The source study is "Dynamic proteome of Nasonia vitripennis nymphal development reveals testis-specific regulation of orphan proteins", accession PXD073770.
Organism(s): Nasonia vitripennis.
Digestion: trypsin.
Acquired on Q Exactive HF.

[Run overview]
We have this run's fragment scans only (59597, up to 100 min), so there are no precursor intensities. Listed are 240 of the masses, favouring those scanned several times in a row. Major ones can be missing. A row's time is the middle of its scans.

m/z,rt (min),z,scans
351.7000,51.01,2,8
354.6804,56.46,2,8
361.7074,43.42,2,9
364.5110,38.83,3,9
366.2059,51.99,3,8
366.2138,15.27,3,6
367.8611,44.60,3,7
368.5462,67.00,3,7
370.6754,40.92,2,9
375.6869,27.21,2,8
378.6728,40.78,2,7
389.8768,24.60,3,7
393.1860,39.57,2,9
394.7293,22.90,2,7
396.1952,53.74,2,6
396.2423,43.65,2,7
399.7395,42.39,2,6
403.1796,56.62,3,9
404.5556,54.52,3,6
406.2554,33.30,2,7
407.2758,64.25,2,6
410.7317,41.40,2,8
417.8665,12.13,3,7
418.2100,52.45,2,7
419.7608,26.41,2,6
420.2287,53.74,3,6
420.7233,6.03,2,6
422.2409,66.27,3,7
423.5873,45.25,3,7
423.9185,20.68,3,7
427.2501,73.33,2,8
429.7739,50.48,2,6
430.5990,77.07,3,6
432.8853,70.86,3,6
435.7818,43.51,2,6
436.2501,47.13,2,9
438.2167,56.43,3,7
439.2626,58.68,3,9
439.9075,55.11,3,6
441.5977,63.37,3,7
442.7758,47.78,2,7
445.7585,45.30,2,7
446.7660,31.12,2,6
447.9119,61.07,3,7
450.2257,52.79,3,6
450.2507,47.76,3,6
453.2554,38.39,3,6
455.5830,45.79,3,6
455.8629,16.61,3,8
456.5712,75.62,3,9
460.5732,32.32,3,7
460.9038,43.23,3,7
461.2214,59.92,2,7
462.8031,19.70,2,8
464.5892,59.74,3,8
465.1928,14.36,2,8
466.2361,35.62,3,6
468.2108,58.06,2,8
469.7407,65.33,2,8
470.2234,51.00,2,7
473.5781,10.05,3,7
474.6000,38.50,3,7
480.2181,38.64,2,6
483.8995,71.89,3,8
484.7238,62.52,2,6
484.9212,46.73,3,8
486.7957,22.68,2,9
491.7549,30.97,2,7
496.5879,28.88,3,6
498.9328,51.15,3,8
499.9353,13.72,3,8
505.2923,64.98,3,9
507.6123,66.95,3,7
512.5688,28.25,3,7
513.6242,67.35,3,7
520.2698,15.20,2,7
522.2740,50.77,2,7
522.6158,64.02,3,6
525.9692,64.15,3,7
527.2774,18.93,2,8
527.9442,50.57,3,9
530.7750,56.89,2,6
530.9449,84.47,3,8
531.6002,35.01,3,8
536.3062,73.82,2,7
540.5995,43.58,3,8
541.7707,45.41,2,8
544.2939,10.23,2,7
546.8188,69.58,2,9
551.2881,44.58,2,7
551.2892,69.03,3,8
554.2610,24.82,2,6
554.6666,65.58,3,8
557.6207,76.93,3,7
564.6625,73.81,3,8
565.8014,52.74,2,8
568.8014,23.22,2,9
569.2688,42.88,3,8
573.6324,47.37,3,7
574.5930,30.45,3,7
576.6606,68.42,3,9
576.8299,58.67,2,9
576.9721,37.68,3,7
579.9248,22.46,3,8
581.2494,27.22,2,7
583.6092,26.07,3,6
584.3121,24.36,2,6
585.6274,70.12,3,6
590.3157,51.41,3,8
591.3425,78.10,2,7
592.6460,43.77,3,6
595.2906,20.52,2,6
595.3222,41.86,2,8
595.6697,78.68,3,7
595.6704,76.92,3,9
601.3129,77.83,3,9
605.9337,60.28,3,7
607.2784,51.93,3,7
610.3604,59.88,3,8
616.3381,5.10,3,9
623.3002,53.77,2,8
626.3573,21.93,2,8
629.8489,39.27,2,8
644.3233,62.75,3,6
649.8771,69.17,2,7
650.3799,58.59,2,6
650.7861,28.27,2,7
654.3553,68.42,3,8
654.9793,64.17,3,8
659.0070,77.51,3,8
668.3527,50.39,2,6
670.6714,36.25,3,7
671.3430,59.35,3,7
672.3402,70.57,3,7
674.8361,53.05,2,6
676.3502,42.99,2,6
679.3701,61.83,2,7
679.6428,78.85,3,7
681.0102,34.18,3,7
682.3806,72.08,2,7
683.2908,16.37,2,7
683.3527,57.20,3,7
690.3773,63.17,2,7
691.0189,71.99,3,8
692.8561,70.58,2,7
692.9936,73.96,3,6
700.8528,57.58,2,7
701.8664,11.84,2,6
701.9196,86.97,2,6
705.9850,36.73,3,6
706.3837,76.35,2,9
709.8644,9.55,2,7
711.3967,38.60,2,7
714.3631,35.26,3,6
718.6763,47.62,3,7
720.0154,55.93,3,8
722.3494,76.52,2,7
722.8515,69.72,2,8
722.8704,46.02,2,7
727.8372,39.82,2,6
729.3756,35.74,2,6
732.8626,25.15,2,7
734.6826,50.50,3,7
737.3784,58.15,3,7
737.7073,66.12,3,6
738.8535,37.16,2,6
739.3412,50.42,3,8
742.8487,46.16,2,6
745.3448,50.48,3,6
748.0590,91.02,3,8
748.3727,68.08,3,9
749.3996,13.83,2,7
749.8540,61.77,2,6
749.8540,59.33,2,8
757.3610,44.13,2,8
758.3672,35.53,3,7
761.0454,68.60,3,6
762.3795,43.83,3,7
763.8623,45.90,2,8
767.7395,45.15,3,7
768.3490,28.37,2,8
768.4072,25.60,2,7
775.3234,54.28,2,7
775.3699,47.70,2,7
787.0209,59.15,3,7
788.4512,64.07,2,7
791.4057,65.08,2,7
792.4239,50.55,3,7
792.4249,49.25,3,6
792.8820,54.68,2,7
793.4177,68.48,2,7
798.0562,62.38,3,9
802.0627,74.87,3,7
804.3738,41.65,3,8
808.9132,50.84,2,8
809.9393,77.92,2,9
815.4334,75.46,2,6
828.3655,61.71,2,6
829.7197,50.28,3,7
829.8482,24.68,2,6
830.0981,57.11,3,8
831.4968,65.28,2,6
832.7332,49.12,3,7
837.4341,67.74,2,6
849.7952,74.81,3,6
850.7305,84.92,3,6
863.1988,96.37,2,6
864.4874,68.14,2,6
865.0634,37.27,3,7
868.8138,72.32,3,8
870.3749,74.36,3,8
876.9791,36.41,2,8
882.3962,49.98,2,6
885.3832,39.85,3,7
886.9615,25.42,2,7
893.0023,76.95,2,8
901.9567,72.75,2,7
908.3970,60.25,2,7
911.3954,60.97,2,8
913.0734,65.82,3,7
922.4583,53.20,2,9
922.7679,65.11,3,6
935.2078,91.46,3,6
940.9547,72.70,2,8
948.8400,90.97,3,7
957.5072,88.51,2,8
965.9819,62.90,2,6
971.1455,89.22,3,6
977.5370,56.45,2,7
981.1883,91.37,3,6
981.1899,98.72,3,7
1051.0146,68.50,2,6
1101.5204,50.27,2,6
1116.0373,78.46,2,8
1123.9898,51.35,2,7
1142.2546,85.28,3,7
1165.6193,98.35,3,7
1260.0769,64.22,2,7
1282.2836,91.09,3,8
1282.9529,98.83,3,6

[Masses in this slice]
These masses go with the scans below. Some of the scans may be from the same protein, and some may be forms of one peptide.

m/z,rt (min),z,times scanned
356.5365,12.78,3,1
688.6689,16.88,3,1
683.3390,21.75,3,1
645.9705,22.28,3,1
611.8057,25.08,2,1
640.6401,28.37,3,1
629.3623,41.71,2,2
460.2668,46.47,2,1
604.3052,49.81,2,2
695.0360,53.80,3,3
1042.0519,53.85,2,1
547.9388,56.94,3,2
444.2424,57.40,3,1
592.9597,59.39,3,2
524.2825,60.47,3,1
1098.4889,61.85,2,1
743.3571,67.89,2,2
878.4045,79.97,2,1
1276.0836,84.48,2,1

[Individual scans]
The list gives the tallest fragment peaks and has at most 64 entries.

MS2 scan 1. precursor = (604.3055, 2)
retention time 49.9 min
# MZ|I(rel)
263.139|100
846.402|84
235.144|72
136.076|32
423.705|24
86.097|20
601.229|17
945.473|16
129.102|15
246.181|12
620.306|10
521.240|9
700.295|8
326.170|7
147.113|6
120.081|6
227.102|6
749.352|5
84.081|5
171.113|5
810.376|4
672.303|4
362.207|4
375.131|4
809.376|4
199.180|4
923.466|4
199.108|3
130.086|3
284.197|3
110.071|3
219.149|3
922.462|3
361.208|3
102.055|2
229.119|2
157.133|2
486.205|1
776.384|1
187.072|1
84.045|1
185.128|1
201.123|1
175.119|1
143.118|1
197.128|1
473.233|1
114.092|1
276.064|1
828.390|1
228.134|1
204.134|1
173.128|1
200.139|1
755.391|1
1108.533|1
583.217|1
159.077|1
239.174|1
Explained peaks:
- 84.045: E-H2O immonium
- 84.081: K-NH3 immonium
- 102.055: E immonium
- 129.102: y1-H2O
- 130.086: y1-NH3
- 136.076: Y immonium
- 147.113: y1
- 197.128: internal VP
- 199.108: internal PE-CO
- 201.123: internal EV-CO
- 227.102: internal PE
- 229.119: internal EV
- 235.144: a2
- 246.181: y2
- 263.139: b2
- 276.064: internal C(+57.02)D
- 326.170: internal VPE
- 361.208: y3
- 362.207: b3
- 375.131: internal VC(+57.02)D
- 423.705: y7++
- 486.205: internal PEVC(+57.02)
- 521.240: y4
- 601.229: internal PEVC(+57.02)D
- 620.306: y5
- 700.295: internal PEVC(+57.02)DV
- 749.352: y6
- 828.390: y7-H2O
- 846.402: y7
- 945.473: y8
- 1108.533: y9
Candidate: VYVPEVC(+57.02)DVK (99%)
Protein: peptidylprolyl isomerase (A0A7M7G1D2)

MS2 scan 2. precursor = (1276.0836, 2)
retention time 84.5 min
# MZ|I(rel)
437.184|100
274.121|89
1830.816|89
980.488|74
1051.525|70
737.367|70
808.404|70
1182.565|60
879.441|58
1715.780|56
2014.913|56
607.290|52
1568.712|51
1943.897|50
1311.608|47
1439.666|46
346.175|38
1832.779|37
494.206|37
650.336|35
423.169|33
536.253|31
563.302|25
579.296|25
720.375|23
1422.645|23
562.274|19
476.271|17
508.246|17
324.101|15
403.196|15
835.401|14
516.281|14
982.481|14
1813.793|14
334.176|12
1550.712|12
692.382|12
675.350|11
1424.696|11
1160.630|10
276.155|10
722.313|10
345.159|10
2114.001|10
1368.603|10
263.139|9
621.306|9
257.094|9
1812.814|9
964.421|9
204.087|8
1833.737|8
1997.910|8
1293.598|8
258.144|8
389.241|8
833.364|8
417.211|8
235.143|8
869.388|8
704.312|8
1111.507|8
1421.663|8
Explained peaks: no assignments
Candidate: unassigned
Some peaks fit a peptide that may have been co-isolated: LC(+57.02)YVALDFEQEMATAASSSSLEK, 2+, precursor 1275.59. Ions: b2 274.121, y2 276.155, y3 389.241, b3 437.184, y4 476.271, b4 536.253, y5 563.302, b5 607.290, y6 650.336, b6 720.375, y7 737.367, y8 808.404, b7 835.401, y9 879.441, y10 980.488, y11 1051.525, b9 1111.507, y12 1182.565, y13 1311.608, y14 1439.666, y15 1568.712, y16 1715.780, y17 1830.816, y18 1943.897, y20 2114.001

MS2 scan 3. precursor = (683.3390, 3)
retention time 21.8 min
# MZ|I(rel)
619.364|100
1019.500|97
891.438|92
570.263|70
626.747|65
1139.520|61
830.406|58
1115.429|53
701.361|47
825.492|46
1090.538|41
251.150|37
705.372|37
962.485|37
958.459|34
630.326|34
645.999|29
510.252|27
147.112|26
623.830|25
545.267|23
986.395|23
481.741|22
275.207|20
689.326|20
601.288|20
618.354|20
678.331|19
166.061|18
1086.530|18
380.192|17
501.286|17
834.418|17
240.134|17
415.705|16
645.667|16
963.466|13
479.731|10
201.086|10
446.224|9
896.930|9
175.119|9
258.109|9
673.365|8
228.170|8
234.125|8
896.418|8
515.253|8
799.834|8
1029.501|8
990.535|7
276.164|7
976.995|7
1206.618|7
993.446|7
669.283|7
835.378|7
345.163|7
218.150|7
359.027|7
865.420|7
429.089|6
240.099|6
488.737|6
Explained peaks:
- 147.112: y1
- 201.086: internal EA
- 228.170: internal VK
- 240.099: internal EQ-H2O
- 240.134: b2-NH3
- 251.150: b4++
- 258.109: internal EQ
- 275.207: y2
- 415.705: b7++
- 446.224: y8++
- 479.731: b8++
- 481.741: y9++
- 501.286: b4
- 510.252: y10++
- 515.253: b9++
- 601.288: y12-NH3++
- 618.354: y5
- 630.326: b5
- 673.365: a6
- 701.361: b6
- 705.372: y6
- 830.406: b7
- 834.418: y7
- 891.438: y8
- 896.418: y17++
- 958.459: b8
- 962.485: y9
- 1019.500: y10
- 1029.501: b9
- 1086.530: b10
- 1090.538: y11
Candidate: KQMLEAEQAGAGESDEVKK (99%)
Protein: peptidylprolyl isomerase (A0A7M7G1D2)

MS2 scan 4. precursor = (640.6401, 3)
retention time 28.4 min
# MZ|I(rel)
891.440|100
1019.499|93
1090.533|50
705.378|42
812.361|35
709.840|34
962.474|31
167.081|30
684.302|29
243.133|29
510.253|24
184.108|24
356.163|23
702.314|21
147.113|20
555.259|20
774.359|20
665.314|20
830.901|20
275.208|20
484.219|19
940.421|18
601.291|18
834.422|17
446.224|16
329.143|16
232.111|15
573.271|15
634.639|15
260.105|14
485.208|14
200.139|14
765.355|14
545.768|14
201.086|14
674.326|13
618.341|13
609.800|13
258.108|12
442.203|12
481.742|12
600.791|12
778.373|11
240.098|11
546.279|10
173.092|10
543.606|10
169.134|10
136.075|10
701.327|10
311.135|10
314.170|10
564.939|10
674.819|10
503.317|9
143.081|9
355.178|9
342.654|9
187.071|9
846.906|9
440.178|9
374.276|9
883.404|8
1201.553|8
Against scan 3, this peptide measures about 128.10 Da lighter. Shared peaks include scan 3's y7, y8, y8++, y9, y9++, y10, y10++ and y11. Shifted by that mass: that scan's b6 to 573.271 (b5 here), b7 to 702.314 (b6 here).
Explained peaks:
- 147.113: y1
- 173.092: internal EA-CO
- 187.071: internal GE
- 201.086: internal EA
- 232.111: a2
- 240.098: internal EQ-H2O
- 243.133: internal LE
- 258.108: internal EQ
- 260.105: b2
- 275.208: y2
- 311.135: internal AEQ-H2O
- 314.170: internal LEA
- 329.143: internal AEQ
- 355.178: b3-H2O
- 356.163: b3-NH3
- 374.276: y3
- 446.224: y8++
- 481.742: y9++
- 484.219: b4-H2O
- 485.208: b4-NH3
- 503.317: y4
- 510.253: y10++
- 545.768: y11++
- 555.259: b5-H2O
- 573.271: b5
- 600.791: y12-H2O++
- 601.291: y12-NH3++
- 609.800: y12++
- 618.341: y5
- 634.639: precursor-H2O+++
- 665.314: y13-H2O++
- 674.326: y13++
- 684.302: b6-H2O
- 701.327: y14-NH3++
- 702.314: b6
- 705.378: y6
- 709.840: y14++
- 765.355: y15-H2O++
- 774.359: y15++
- 812.361: b7-H2O
- 830.901: y16++
- 834.422: y7
- 883.404: b8-H2O
- 891.440: y8
- 940.421: b9-H2O
- 962.474: y9
- 1019.499: y10
- 1090.533: y11
- 1201.553: y12-NH3
Candidate: QMLEAEQAGAGESDEVKK (99%)
Protein: peptidylprolyl isomerase (A0A7M7G1D2)

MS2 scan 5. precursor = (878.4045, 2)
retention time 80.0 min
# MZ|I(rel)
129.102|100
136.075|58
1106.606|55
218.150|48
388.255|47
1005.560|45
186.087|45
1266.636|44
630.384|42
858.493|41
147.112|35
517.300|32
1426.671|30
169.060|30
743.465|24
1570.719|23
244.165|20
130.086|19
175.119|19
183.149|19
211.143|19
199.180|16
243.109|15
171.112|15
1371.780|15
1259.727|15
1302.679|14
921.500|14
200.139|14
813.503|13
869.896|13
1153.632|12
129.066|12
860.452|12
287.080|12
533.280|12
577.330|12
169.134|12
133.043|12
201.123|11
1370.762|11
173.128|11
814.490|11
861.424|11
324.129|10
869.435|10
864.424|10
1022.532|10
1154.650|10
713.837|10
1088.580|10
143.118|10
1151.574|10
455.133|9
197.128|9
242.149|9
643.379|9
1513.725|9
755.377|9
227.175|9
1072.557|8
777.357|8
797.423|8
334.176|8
Explained peaks:
- 129.102: y1-H2O
- 130.086: y1-NH3
- 133.043: C(cam) immonium
- 143.118: internal GI-CO
- 147.112: y1
- 169.060: b2-NH3
- 171.112: internal GI
- 186.087: b2
- 199.180: internal IL-CO
- 200.139: y2-H2O
- 201.123: y2-NH3
- 218.150: y2
- 227.175: internal IL
- 242.149: internal GIA
- 243.109: b3
- 388.255: y4
- 517.300: y5
- 630.384: y6
- 713.837: y12++
- 743.465: y7
- 777.357: y14-NH3++
- 858.493: y8
- 869.896: precursor-NH3++
- 1005.560: y9
- 1106.606: y10
- 1266.636: y11
- 1426.671: y12
- 1570.719: y14
Candidate: GQGSC(+57.02)C(+57.02)TFDILEGIAK (99%)
Protein: Uncharacterized protein (A0A7M7R287)

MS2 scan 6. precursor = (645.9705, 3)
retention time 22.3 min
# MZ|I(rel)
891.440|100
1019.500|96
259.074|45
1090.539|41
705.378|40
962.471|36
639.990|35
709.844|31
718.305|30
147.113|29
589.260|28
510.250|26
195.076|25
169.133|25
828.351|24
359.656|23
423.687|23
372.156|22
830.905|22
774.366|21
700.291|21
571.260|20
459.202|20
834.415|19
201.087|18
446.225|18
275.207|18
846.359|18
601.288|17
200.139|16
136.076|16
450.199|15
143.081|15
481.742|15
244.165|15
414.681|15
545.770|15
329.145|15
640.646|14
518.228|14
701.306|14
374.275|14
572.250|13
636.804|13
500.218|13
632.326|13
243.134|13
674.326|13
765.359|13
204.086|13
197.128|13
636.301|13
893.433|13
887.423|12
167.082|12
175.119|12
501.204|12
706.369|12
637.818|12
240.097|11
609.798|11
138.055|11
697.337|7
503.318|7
Against scan 4, the neutral mass is about 15.99 Da heavier. Recurring here: scan 4's y10++, y11, y11++, y12++, y13++, y14++, y15++ and y16++. Shifted by that mass: scan 4's b5 to 589.260, b6 to 718.305.
Explained peaks:
- 147.113: y1
- 201.087: internal EA
- 243.134: internal LE
- 259.074: b2-NH3
- 275.207: y2
- 329.145: internal AEQ
- 372.156: b3-NH3
- 374.275: y3
- 446.225: y8++
- 481.742: y9++
- 500.218: b4-H2O
- 501.204: b4-NH3
- 503.318: y4
- 510.250: y10++
- 518.228: b4
- 545.770: y11++
- 571.260: b5-H2O
- 589.260: b5
- 601.288: y12-NH3++
- 609.798: y12++
- 674.326: y13++
- 700.291: b6-H2O
- 705.378: y6
- 709.844: y14++
- 718.305: b6
- 765.359: y15-H2O++
- 774.366: y15++
- 828.351: b7-H2O
- 830.905: y16++
- 834.415: y7
- 846.359: b7
- 891.440: y8
- 962.471: y9
- 1019.500: y10
- 1090.539: y11
Candidate: QM(+15.99)LEAEQAGAGESDEVKK (99%)
Protein: peptidylprolyl isomerase (A0A7M7G1D2)

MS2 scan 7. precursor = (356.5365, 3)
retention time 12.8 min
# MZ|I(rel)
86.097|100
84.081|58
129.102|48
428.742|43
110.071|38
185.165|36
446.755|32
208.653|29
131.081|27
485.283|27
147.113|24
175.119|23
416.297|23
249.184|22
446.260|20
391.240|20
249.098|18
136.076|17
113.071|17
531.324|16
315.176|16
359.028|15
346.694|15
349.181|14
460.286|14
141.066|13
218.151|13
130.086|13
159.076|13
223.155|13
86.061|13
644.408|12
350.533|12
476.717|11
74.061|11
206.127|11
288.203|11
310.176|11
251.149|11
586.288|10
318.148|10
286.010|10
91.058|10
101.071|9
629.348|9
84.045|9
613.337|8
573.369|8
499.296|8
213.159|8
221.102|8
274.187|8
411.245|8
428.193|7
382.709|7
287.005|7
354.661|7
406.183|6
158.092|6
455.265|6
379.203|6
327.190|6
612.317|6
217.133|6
Explained peaks:
- 74.061: y1++
- 84.045: Q-NH3 immonium
- 84.081: K-NH3 immonium
- 86.097: L/I immonium
- 101.071: Q immonium
- 110.071: H immonium
- 129.102: y1-H2O
- 130.086: y1-NH3
- 131.081: a2
- 141.066: b2-H2O
- 147.113: y1
- 159.076: b2
- 208.653: y3++
- 350.533: precursor-H2O+++
- 391.240: y6++
- 406.183: b4-H2O
- 416.297: y3
- 446.260: y7-H2O++
- 446.755: y7-NH3++
- 455.265: y7++
- 531.324: y4
- 644.408: y5
Candidate: GTQHLDLRK (99%)
Protein: Uncharacterized protein (A0A7M7R287)

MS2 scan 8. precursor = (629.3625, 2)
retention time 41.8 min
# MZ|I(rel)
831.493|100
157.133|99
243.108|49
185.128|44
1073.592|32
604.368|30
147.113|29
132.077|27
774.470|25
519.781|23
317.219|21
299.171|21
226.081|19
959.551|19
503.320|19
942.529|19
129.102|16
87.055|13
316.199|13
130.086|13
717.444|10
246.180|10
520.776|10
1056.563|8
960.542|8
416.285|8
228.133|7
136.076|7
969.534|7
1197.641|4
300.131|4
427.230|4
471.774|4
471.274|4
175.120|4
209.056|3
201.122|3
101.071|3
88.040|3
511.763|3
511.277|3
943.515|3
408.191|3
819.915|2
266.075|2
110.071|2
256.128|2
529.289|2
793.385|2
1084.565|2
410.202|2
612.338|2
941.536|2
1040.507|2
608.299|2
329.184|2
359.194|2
Explained peaks:
- 87.055: N immonium
- 101.071: Q immonium
- 129.102: y1-H2O
- 130.086: y1-NH3
- 147.113: y1
- 157.133: a2
- 185.128: b2
- 228.133: internal IN
- 243.108: internal NQ
- 246.180: y2
- 299.171: b3
- 300.131: internal NQG
- 317.219: y3
- 329.184: internal GGLT
- 359.194: internal GLTS
- 410.202: b4-NH3
- 416.285: y4
- 427.230: b4
- 471.274: y10-H2O++
- 471.774: y10-H2O++ M+1
- 503.320: y5
- 604.368: y6
- 717.444: y7
- 774.470: y8
- 831.493: y9
- 941.536: y10-H2O
- 942.529: y10-NH3
- 959.551: y10
- 1056.563: y11-NH3
- 1073.592: y11
Candidate: AINQGGLTSVAVK (99%)
Protein: Proteasome subunit alpha type (100118195, A0A7M7G8I1)

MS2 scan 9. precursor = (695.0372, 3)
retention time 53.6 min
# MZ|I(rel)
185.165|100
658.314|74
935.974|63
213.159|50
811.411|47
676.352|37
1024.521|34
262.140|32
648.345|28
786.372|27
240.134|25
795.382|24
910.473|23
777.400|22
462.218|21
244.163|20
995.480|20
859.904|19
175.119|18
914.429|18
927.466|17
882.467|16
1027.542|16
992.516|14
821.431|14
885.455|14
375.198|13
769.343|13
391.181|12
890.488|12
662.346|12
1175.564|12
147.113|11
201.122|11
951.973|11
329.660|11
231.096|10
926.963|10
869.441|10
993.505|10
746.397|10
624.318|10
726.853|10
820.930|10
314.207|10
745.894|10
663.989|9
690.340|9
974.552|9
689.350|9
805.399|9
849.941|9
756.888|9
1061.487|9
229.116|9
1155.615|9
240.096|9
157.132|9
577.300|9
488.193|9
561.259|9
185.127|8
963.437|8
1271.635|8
Explained peaks:
- 157.132: internal IA-CO
- 185.127: internal IA
- 185.165: a2
- 201.122: internal ID-CO
- 213.159: b2
- 229.116: internal ID
- 231.096: internal TE
- 262.140: y2
- 314.207: b3
- 391.181: y3
- 462.218: y4
- 624.318: y16+++
- 676.352: y6
- 745.894: b13-H2O++
- 746.397: b13-NH3++
- 777.400: y7
- 820.930: y14++
- 821.431: y14++ M+1
- 885.455: y15++
- 890.488: y8
- 926.963: y16-H2O++
- 927.466: y16-NH3++
- 935.974: y16++
- 992.516: y17++
- 1027.542: y9
Candidate: VLTEQEIDKHLTTIAEKD (99%)
Protein: Proteasome subunit alpha type (100118195, A0A7M7G8I1)
Probable co-eluting peptide: RSLGYAYVNFQQPADAER, 3+, precursor 695.68. Ions: y1 175.119, y3 375.198, y5 561.259, b6 648.345, y6 658.314, y7 786.372, b7 811.411, b8 910.473, y8 914.429, b9 1024.521

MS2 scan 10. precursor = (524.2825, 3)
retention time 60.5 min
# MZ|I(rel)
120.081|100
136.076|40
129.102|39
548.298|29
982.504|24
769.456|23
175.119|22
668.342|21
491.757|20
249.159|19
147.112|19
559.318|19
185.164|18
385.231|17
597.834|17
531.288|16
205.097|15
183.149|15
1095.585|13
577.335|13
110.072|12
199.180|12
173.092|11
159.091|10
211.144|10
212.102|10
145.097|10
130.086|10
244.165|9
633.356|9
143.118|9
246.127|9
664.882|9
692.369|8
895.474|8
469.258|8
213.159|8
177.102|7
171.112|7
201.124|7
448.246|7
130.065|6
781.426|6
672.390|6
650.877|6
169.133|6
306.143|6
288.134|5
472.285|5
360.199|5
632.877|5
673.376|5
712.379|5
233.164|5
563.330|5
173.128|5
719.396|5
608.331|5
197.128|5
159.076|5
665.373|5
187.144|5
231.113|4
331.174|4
Explained peaks:
- 110.072: H immonium
- 120.081: F immonium
- 143.118: internal AV-CO
- 145.097: internal TA-CO
- 159.076: internal GT
- 171.112: internal AV
- 173.092: internal TA
- 173.128: internal LS-CO
- 175.119: y1
- 177.102: a2
- 185.164: internal VL-CO
- 201.124: internal LS
- 205.097: b2
- 213.159: internal VL
- 288.134: b3-H2O
- 306.143: b3
- 448.246: y7++
- 491.757: y8++
- 531.288: y4
- 548.298: y9++
- 597.834: y10++
- 633.356: y11++
- 668.342: y5
- 712.379: y13++
- 781.426: y6
- 895.474: y7
- 982.504: y8
- 1095.585: y9
Candidate: FGTAVLSNLHNLER (99%)
Protein: Uncharacterized protein (A0A7M7R287)

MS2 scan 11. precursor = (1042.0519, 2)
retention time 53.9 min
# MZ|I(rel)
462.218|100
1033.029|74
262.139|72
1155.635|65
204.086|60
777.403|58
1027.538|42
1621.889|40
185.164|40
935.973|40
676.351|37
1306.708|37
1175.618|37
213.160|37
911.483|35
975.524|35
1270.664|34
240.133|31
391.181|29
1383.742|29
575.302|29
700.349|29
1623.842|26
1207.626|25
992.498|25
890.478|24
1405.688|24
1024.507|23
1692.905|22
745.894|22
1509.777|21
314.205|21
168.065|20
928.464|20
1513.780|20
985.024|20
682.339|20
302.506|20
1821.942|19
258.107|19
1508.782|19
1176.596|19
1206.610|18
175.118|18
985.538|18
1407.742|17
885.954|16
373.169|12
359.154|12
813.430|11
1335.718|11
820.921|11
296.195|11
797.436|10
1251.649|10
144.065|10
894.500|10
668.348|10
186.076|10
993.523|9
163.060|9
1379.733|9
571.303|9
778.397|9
Same neutral mass as scan 9, at another charge and at about the same time. The peaks in common include scan 9's y4, y6, y7, y8, y9, y14++, y16++ and y17++.
Explained peaks:
- 185.164: a2
- 213.160: b2
- 258.107: internal EQ
- 262.139: y2
- 296.195: b3-H2O
- 314.205: b3
- 359.154: internal TEQ
- 373.169: y3-H2O
- 391.181: y3
- 462.218: y4
- 571.303: b5
- 575.302: y5
- 676.351: y6
- 682.339: b6-H2O
- 700.349: b6
- 745.894: b13-H2O++
- 777.403: y7
- 813.430: b7
- 820.921: y14++
- 890.478: y8
- 911.483: b16++
- 928.464: b8
- 935.973: y16++
- 975.524: b17++
- 992.498: y17++
- 1027.538: y9
- 1033.029: precursor-H2O++
- 1155.635: y10
- 1175.618: b10-H2O
- 1176.596: b10-NH3
- 1270.664: y11
- 1306.708: b11
- 1383.742: y12
- 1407.742: b12
- 1508.782: b13
- 1509.777: b13 M+1
- 1621.889: b14
- 1623.842: y14-NH3
- 1692.905: b15
- 1821.942: b16
Candidate: VLTEQEIDKHLTTIAEKD (99%)
Protein: Proteasome subunit alpha type (100118195, A0A7M7G8I1)

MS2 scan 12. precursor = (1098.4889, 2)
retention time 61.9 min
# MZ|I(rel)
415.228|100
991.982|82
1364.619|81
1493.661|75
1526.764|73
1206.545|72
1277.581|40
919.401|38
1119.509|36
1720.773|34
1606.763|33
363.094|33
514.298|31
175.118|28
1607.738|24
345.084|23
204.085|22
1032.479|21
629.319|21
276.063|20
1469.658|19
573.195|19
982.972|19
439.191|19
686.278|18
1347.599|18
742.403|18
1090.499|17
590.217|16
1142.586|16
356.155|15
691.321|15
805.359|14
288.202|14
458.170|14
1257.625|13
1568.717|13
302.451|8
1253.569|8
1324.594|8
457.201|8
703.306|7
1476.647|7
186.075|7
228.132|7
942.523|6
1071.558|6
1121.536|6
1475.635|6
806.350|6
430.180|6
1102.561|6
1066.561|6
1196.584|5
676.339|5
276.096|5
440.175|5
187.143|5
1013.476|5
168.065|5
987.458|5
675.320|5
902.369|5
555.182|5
Explained peaks:
- 175.118: y1
- 228.132: internal LN
- 276.063: b2
- 288.202: y2
- 345.084: b3-H2O
- 363.094: b3
- 458.170: b4-H2O
- 573.195: b5-NH3
- 590.217: b5
- 686.278: b6-NH3
- 691.321: y5
- 703.306: b6
- 805.359: y6
- 902.369: b8-NH3
- 919.401: b8
- 1032.479: y8
- 1119.509: y9
- 1206.545: y10
- 1277.581: b12
- 1347.599: y12-NH3
- 1364.619: y12
- 1475.635: y13-H2O
- 1476.647: y13-NH3
- 1493.661: y13
- 1606.763: y14
- 1720.773: y15
Candidate: C(+57.02)DSLNLESASSLNNC(+57.02)NELR (99%)
Protein: Uncharacterized protein (A0A7M7R287)

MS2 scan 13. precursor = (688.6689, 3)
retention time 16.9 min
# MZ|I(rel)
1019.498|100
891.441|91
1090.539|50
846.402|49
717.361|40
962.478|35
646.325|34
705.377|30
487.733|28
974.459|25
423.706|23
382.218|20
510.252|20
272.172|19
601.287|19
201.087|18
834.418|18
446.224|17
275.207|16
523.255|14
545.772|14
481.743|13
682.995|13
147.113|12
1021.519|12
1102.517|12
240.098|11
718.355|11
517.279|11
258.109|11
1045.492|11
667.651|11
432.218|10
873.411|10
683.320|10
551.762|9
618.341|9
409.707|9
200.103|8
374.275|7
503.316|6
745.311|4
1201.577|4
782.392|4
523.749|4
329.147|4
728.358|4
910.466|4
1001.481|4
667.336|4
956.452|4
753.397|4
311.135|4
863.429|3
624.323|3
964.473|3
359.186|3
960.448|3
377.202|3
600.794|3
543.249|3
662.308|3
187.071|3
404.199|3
Compared with scan 3, the neutral mass is about 15.99 Da heavier. Shared peaks include that scan's y7, y8, y8++, y9, y9++, y10, y10++ and y11. Shifted by that mass, divided by the ion's charge: scan 3's b4 to 517.279, b5 to 646.325, b6 to 717.361, b7 to 846.402, b7++ to 423.706.
Explained peaks:
- 147.113: y1
- 187.071: internal GE
- 200.103: internal QA
- 201.087: internal EA
- 240.098: internal EQ-H2O
- 258.109: internal EQ
- 275.207: y2
- 311.135: internal AEQ-H2O
- 329.147: internal AEQ
- 359.186: b6++
- 374.275: y3
- 404.199: b3
- 423.706: b7++
- 446.224: y8++
- 481.743: y9++
- 487.733: b8++
- 503.316: y4
- 510.252: y10++
- 517.279: b4
- 523.255: b9++
- 543.249: b10-NH3++
- 545.772: y11++
- 551.762: b10++
- 600.794: y12-H2O++
- 601.287: y12-NH3++
- 618.341: y5
- 646.325: b5
- 667.336: precursor-CH4SO+++
- 682.995: precursor-NH3+++
- 705.377: y6
- 717.361: b6
- 834.418: y7
- 846.402: b7
- 891.441: y8
- 910.466: b8-CH4SO
- 956.452: b8-H2O
- 962.478: y9
- 974.459: b8
- 1001.481: y10-H2O
- 1019.498: y10
- 1045.492: b9
- 1090.539: y11
- 1102.517: b10
- 1201.577: y12-NH3
Candidate: KQM(+15.99)LEAEQAGAGESDEVKK (99%)
Protein: peptidylprolyl isomerase (A0A7M7G1D2)

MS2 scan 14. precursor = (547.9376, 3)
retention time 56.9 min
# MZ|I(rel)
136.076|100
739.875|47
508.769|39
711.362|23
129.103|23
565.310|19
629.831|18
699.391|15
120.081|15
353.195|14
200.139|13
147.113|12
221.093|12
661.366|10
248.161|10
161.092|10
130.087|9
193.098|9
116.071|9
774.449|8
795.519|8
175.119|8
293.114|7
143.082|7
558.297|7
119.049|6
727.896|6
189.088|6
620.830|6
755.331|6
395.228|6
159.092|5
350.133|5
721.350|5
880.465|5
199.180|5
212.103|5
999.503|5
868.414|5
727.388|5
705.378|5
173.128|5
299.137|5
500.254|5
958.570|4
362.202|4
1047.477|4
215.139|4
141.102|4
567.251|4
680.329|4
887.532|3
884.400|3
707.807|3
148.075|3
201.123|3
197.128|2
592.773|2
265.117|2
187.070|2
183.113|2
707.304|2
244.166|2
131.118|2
Explained peaks:
- 136.076: Y immonium
- 175.119: y1
- 193.098: a2
- 197.128: internal PV
- 215.139: internal TL
- 221.093: b2
- 265.117: internal YE-CO
- 293.114: internal YE
- 350.133: internal GYE
- 353.195: y5++
- 500.254: y8-NH3++
- 508.769: y8++
- 565.310: y9++
- 620.830: y10-H2O++
- 629.831: y10++
- 705.378: y5
- 711.362: y11++
- 739.875: y12++
- 999.503: y8-NH3
Candidate: YGYEIPVDTLC(+57.02)RR (99%)
Protein: Proteasome subunit alpha type (100118195, A0A7M7G8I1)

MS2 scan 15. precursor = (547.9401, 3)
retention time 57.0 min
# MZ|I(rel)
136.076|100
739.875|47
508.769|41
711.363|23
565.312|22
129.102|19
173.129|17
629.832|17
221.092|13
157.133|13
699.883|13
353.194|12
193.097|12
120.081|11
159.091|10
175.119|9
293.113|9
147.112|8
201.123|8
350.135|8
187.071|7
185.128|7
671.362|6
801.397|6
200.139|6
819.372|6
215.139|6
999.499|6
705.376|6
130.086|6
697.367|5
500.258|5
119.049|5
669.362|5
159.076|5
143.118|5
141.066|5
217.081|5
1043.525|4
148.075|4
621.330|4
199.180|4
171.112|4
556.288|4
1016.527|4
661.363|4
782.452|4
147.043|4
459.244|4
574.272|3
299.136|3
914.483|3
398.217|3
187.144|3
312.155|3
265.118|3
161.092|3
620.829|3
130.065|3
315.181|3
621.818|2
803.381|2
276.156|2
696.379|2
Same precursor as scan 14 and at about the same time. The peaks in common include scan 14's y1, y5, y5++, y8++, y9++, y10++, y11++ and y12++.
Explained peaks:
- 136.076: Y immonium
- 175.119: y1
- 187.144: internal TL-CO
- 193.097: a2
- 215.139: internal TL
- 217.081: internal DT
- 221.092: b2
- 265.118: internal YE-CO
- 293.113: internal YE
- 312.155: internal PVD
- 350.135: internal GYE
- 353.194: y5++
- 500.258: y8-NH3++
- 508.769: y8++
- 565.312: y9++
- 620.829: y10-H2O++
- 621.330: y10-H2O++ M+1
- 629.832: y10++
- 705.376: y5
- 711.363: y11++
- 739.875: y12++
- 803.381: y6-NH3
- 999.499: y8-NH3
- 1016.527: y8
Candidate: YGYEIPVDTLC(+57.02)RR (99%)
Protein: Proteasome subunit alpha type (100118195, A0A7M7G8I1)

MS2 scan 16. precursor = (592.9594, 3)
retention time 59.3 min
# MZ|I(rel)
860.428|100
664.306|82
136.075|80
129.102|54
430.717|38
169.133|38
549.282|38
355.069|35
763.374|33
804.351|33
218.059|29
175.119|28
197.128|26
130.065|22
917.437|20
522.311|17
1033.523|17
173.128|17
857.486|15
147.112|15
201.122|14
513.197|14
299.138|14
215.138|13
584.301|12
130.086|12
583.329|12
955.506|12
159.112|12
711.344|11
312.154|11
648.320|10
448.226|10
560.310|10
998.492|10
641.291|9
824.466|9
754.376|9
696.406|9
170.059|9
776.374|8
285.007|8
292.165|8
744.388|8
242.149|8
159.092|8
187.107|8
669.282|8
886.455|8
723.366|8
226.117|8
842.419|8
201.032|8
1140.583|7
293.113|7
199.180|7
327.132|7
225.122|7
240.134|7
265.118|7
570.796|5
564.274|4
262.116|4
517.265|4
Explained peaks:
- 136.075: Y immonium
- 169.133: internal PV-CO
- 175.119: y1
- 197.128: internal PV
- 215.138: internal TL
- 265.118: internal YE-CO
- 292.165: b2
- 293.113: internal YE
- 312.154: internal PVD
- 430.717: y7++
- 513.197: internal YGYE
- 549.282: y4
- 664.306: y5
- 763.374: y6
- 804.351: b6
- 842.419: y7-H2O
- 860.428: y7
- 917.437: b7
- 955.506: y8-H2O
Candidate: YKYGYEIPVDTLC(+57.02)R (98%)
Protein: Proteasome subunit alpha type (100118195, A0A7M7G8I1)

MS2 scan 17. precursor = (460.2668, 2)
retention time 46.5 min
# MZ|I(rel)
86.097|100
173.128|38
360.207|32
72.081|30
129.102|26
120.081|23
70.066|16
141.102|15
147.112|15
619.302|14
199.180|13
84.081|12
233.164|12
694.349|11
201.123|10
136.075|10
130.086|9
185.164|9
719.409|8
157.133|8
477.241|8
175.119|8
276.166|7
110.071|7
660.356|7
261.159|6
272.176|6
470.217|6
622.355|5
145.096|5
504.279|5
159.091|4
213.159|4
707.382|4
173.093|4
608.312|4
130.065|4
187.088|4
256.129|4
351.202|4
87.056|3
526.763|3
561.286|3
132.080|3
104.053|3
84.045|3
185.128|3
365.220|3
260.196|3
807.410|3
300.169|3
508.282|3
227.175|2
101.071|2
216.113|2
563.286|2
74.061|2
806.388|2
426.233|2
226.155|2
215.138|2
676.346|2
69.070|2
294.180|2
Explained peaks:
- 70.066: P immonium
- 72.081: V immonium
- 74.061: T immonium
- 84.081: K-NH3 immonium
- 86.097: L/I immonium
- 120.081: F immonium
- 129.102: y1-H2O
- 130.086: y1-NH3
- 147.112: y1
- 173.128: a2
- 201.123: b2
- 256.129: internal PGT
- 294.180: y2
- 351.202: y7-H2O++
- 360.207: y7++
- 365.220: y3
- 426.233: internal PGTVA
- 622.355: y6
- 719.409: y7
Candidate: SLPGTVAFK (99%)
Protein: Uncharacterized protein (A0A7M7R287)

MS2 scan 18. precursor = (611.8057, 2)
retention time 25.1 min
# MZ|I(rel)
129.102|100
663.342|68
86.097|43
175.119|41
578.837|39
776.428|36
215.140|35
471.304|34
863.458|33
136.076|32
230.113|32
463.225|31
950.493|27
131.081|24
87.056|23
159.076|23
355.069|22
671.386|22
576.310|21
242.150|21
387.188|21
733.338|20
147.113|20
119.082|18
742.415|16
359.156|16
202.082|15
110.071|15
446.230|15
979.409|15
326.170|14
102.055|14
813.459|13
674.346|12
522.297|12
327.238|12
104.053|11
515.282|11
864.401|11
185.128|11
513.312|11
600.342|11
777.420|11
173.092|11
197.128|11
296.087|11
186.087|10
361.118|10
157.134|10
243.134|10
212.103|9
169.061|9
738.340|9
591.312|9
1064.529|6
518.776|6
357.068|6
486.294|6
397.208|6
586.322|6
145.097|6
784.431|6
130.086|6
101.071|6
Explained peaks:
- 86.097: L/I immonium
- 87.056: N immonium
- 131.081: a2
- 159.076: b2
- 175.119: y1
- 463.225: y4
- 576.310: y5
- 663.342: y6
- 776.428: y7
- 863.458: y8
- 950.493: y9
- 1064.529: y10
Candidate: SANSSLSISSNR (99%)
Protein: Uncharacterized protein (A0A7M7R287)

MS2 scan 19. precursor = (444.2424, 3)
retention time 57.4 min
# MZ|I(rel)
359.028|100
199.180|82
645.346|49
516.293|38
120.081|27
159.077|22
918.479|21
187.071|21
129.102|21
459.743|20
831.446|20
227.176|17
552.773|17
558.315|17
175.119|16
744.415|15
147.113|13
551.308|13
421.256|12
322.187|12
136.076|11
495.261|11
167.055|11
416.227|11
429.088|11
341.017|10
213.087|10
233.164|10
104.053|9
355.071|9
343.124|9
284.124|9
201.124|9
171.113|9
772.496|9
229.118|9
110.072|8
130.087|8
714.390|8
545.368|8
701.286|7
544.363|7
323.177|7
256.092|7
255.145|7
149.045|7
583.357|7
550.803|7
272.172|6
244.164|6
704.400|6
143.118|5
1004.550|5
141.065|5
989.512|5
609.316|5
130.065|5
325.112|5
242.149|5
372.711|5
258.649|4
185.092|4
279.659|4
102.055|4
Explained peaks:
- 110.072: H immonium
- 120.081: F immonium
- 141.065: internal AS-H2O
- 159.077: internal AS
- 175.119: y1
- 187.071: internal DA
- 199.180: a2
- 201.124: internal LD-CO
- 227.176: b2
- 229.118: internal LD
- 279.659: y4++
- 322.187: y2
- 323.177: y5++
- 372.711: y6++
- 416.227: y7++
- 421.256: y3
- 459.743: y8++
- 495.261: y9++
- 552.773: y10++
- 558.315: y4
- 609.316: y11++
- 645.346: y5
- 744.415: y6
- 831.446: y7
- 918.479: y8
- 989.512: y9
Candidate: LLDASSVSHVFR (99%)
Protein: Proteasome subunit alpha type (100118195, A0A7M7G8I1)

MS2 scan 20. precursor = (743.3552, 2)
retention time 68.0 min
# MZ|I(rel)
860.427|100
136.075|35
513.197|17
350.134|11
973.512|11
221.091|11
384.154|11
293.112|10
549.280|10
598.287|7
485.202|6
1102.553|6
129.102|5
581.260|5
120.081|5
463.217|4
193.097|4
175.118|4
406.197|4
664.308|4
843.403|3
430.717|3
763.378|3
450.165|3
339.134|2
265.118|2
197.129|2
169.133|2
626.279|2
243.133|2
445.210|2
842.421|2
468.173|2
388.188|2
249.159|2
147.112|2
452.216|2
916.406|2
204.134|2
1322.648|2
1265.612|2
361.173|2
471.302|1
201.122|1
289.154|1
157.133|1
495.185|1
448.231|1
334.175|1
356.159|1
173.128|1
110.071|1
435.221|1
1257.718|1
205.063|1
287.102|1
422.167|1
Against scan 14, the neutral mass is about 156.10 Da lighter. Shared peaks include that scan's b2 and y1. Shifted by that mass, divided by the ion's charge: that scan's y5 to 549.280 (y4 here), y8++ to 430.717 (y7++ here).
Explained peaks:
- 136.075: Y immonium
- 169.133: internal PV-CO
- 175.118: y1
- 193.097: a2
- 197.129: internal PV
- 221.091: b2
- 243.133: internal EI
- 265.118: internal YE-CO
- 293.112: internal YE
- 350.134: internal GYE
- 356.159: a3
- 384.154: b3
- 388.188: internal YEI-H2O
- 406.197: internal YEI
- 430.717: y7++
- 448.231: y3
- 463.217: internal GYEI
- 485.202: a4
- 495.185: b4-H2O
- 513.197: b4
- 549.280: y4
- 598.287: a5
- 626.279: b5
- 664.308: y5
- 763.378: y6
- 842.421: y7-H2O
- 843.403: y7-NH3
- 860.427: y7
- 973.512: y8
- 1102.553: y9
- 1265.612: y10
- 1322.648: y11
Candidate: YGYEIPVDTLC(+57.02)R (99%)
Protein: Proteasome subunit alpha type (100118195, A0A7M7G8I1)

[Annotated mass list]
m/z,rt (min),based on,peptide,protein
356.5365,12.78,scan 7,GTQHLDLRK,Uncharacterized protein (A0A7M7R287)
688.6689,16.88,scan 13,KQM(+15.99)LEAEQAGAGESDEVKK,peptidylprolyl isomerase (A0A7M7G1D2)
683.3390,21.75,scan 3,KQMLEAEQAGAGESDEVKK,peptidylprolyl isomerase (A0A7M7G1D2)
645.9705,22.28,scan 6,QM(+15.99)LEAEQAGAGESDEVKK,peptidylprolyl isomerase (A0A7M7G1D2)
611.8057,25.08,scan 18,SANSSLSISSNR,Uncharacterized protein (A0A7M7R287)
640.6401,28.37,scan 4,QMLEAEQAGAGESDEVKK,peptidylprolyl isomerase (A0A7M7G1D2)
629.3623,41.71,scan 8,AINQGGLTSVAVK,Proteasome subunit alpha type (A0A7M7G8I1)
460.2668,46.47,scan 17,SLPGTVAFK,Uncharacterized protein (A0A7M7R287)
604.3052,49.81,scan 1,VYVPEVC(+57.02)DVK,peptidylprolyl isomerase (A0A7M7G1D2)
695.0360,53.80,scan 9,VLTEQEIDKHLTTIAEKD,Proteasome subunit alpha type (A0A7M7G8I1)
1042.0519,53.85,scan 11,VLTEQEIDKHLTTIAEKD,Proteasome subunit alpha type (A0A7M7G8I1)
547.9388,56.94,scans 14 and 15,YGYEIPVDTLC(+57.02)RR,Proteasome subunit alpha type (A0A7M7G8I1)
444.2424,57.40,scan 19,LLDASSVSHVFR,Proteasome subunit alpha type (A0A7M7G8I1)
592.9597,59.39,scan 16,YKYGYEIPVDTLC(+57.02)R,Proteasome subunit alpha type (A0A7M7G8I1)
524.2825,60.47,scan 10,FGTAVLSNLHNLER,Uncharacterized protein (A0A7M7R287)
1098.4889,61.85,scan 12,C(+57.02)DSLNLESASSLNNC(+57.02)NELR,Uncharacterized protein (A0A7M7R287)
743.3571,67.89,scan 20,YGYEIPVDTLC(+57.02)R,Proteasome subunit alpha type (A0A7M7G8I1)
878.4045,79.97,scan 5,GQGSC(+57.02)C(+57.02)TFDILEGIAK,Uncharacterized protein (A0A7M7R287)
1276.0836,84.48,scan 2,unassigned,-

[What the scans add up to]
- Scans 1, 3, 4, 6 and 13: 3 peptides of peptidylprolyl isomerase (A0A7M7G1D2). These scans cover residues 30-39 and 162-180 of its 217 residues.
- Scans 5, 7, 10, 12, 17 and 18: 6 peptides of Uncharacterized protein (A0A7M7R287). These scans cover residues 197-208, 353-361, 822-830, 887-905, 967-980 and 986-1001 of its 1172 residues.
- Scans 8, 9, 11, 14, 15, 16, 19 and 20: 6 peptides of Proteasome subunit alpha type (100118195, A0A7M7G8I1). These scans cover residues 31-43, 60-71, 103-117 and 229-246 of its 246 residues.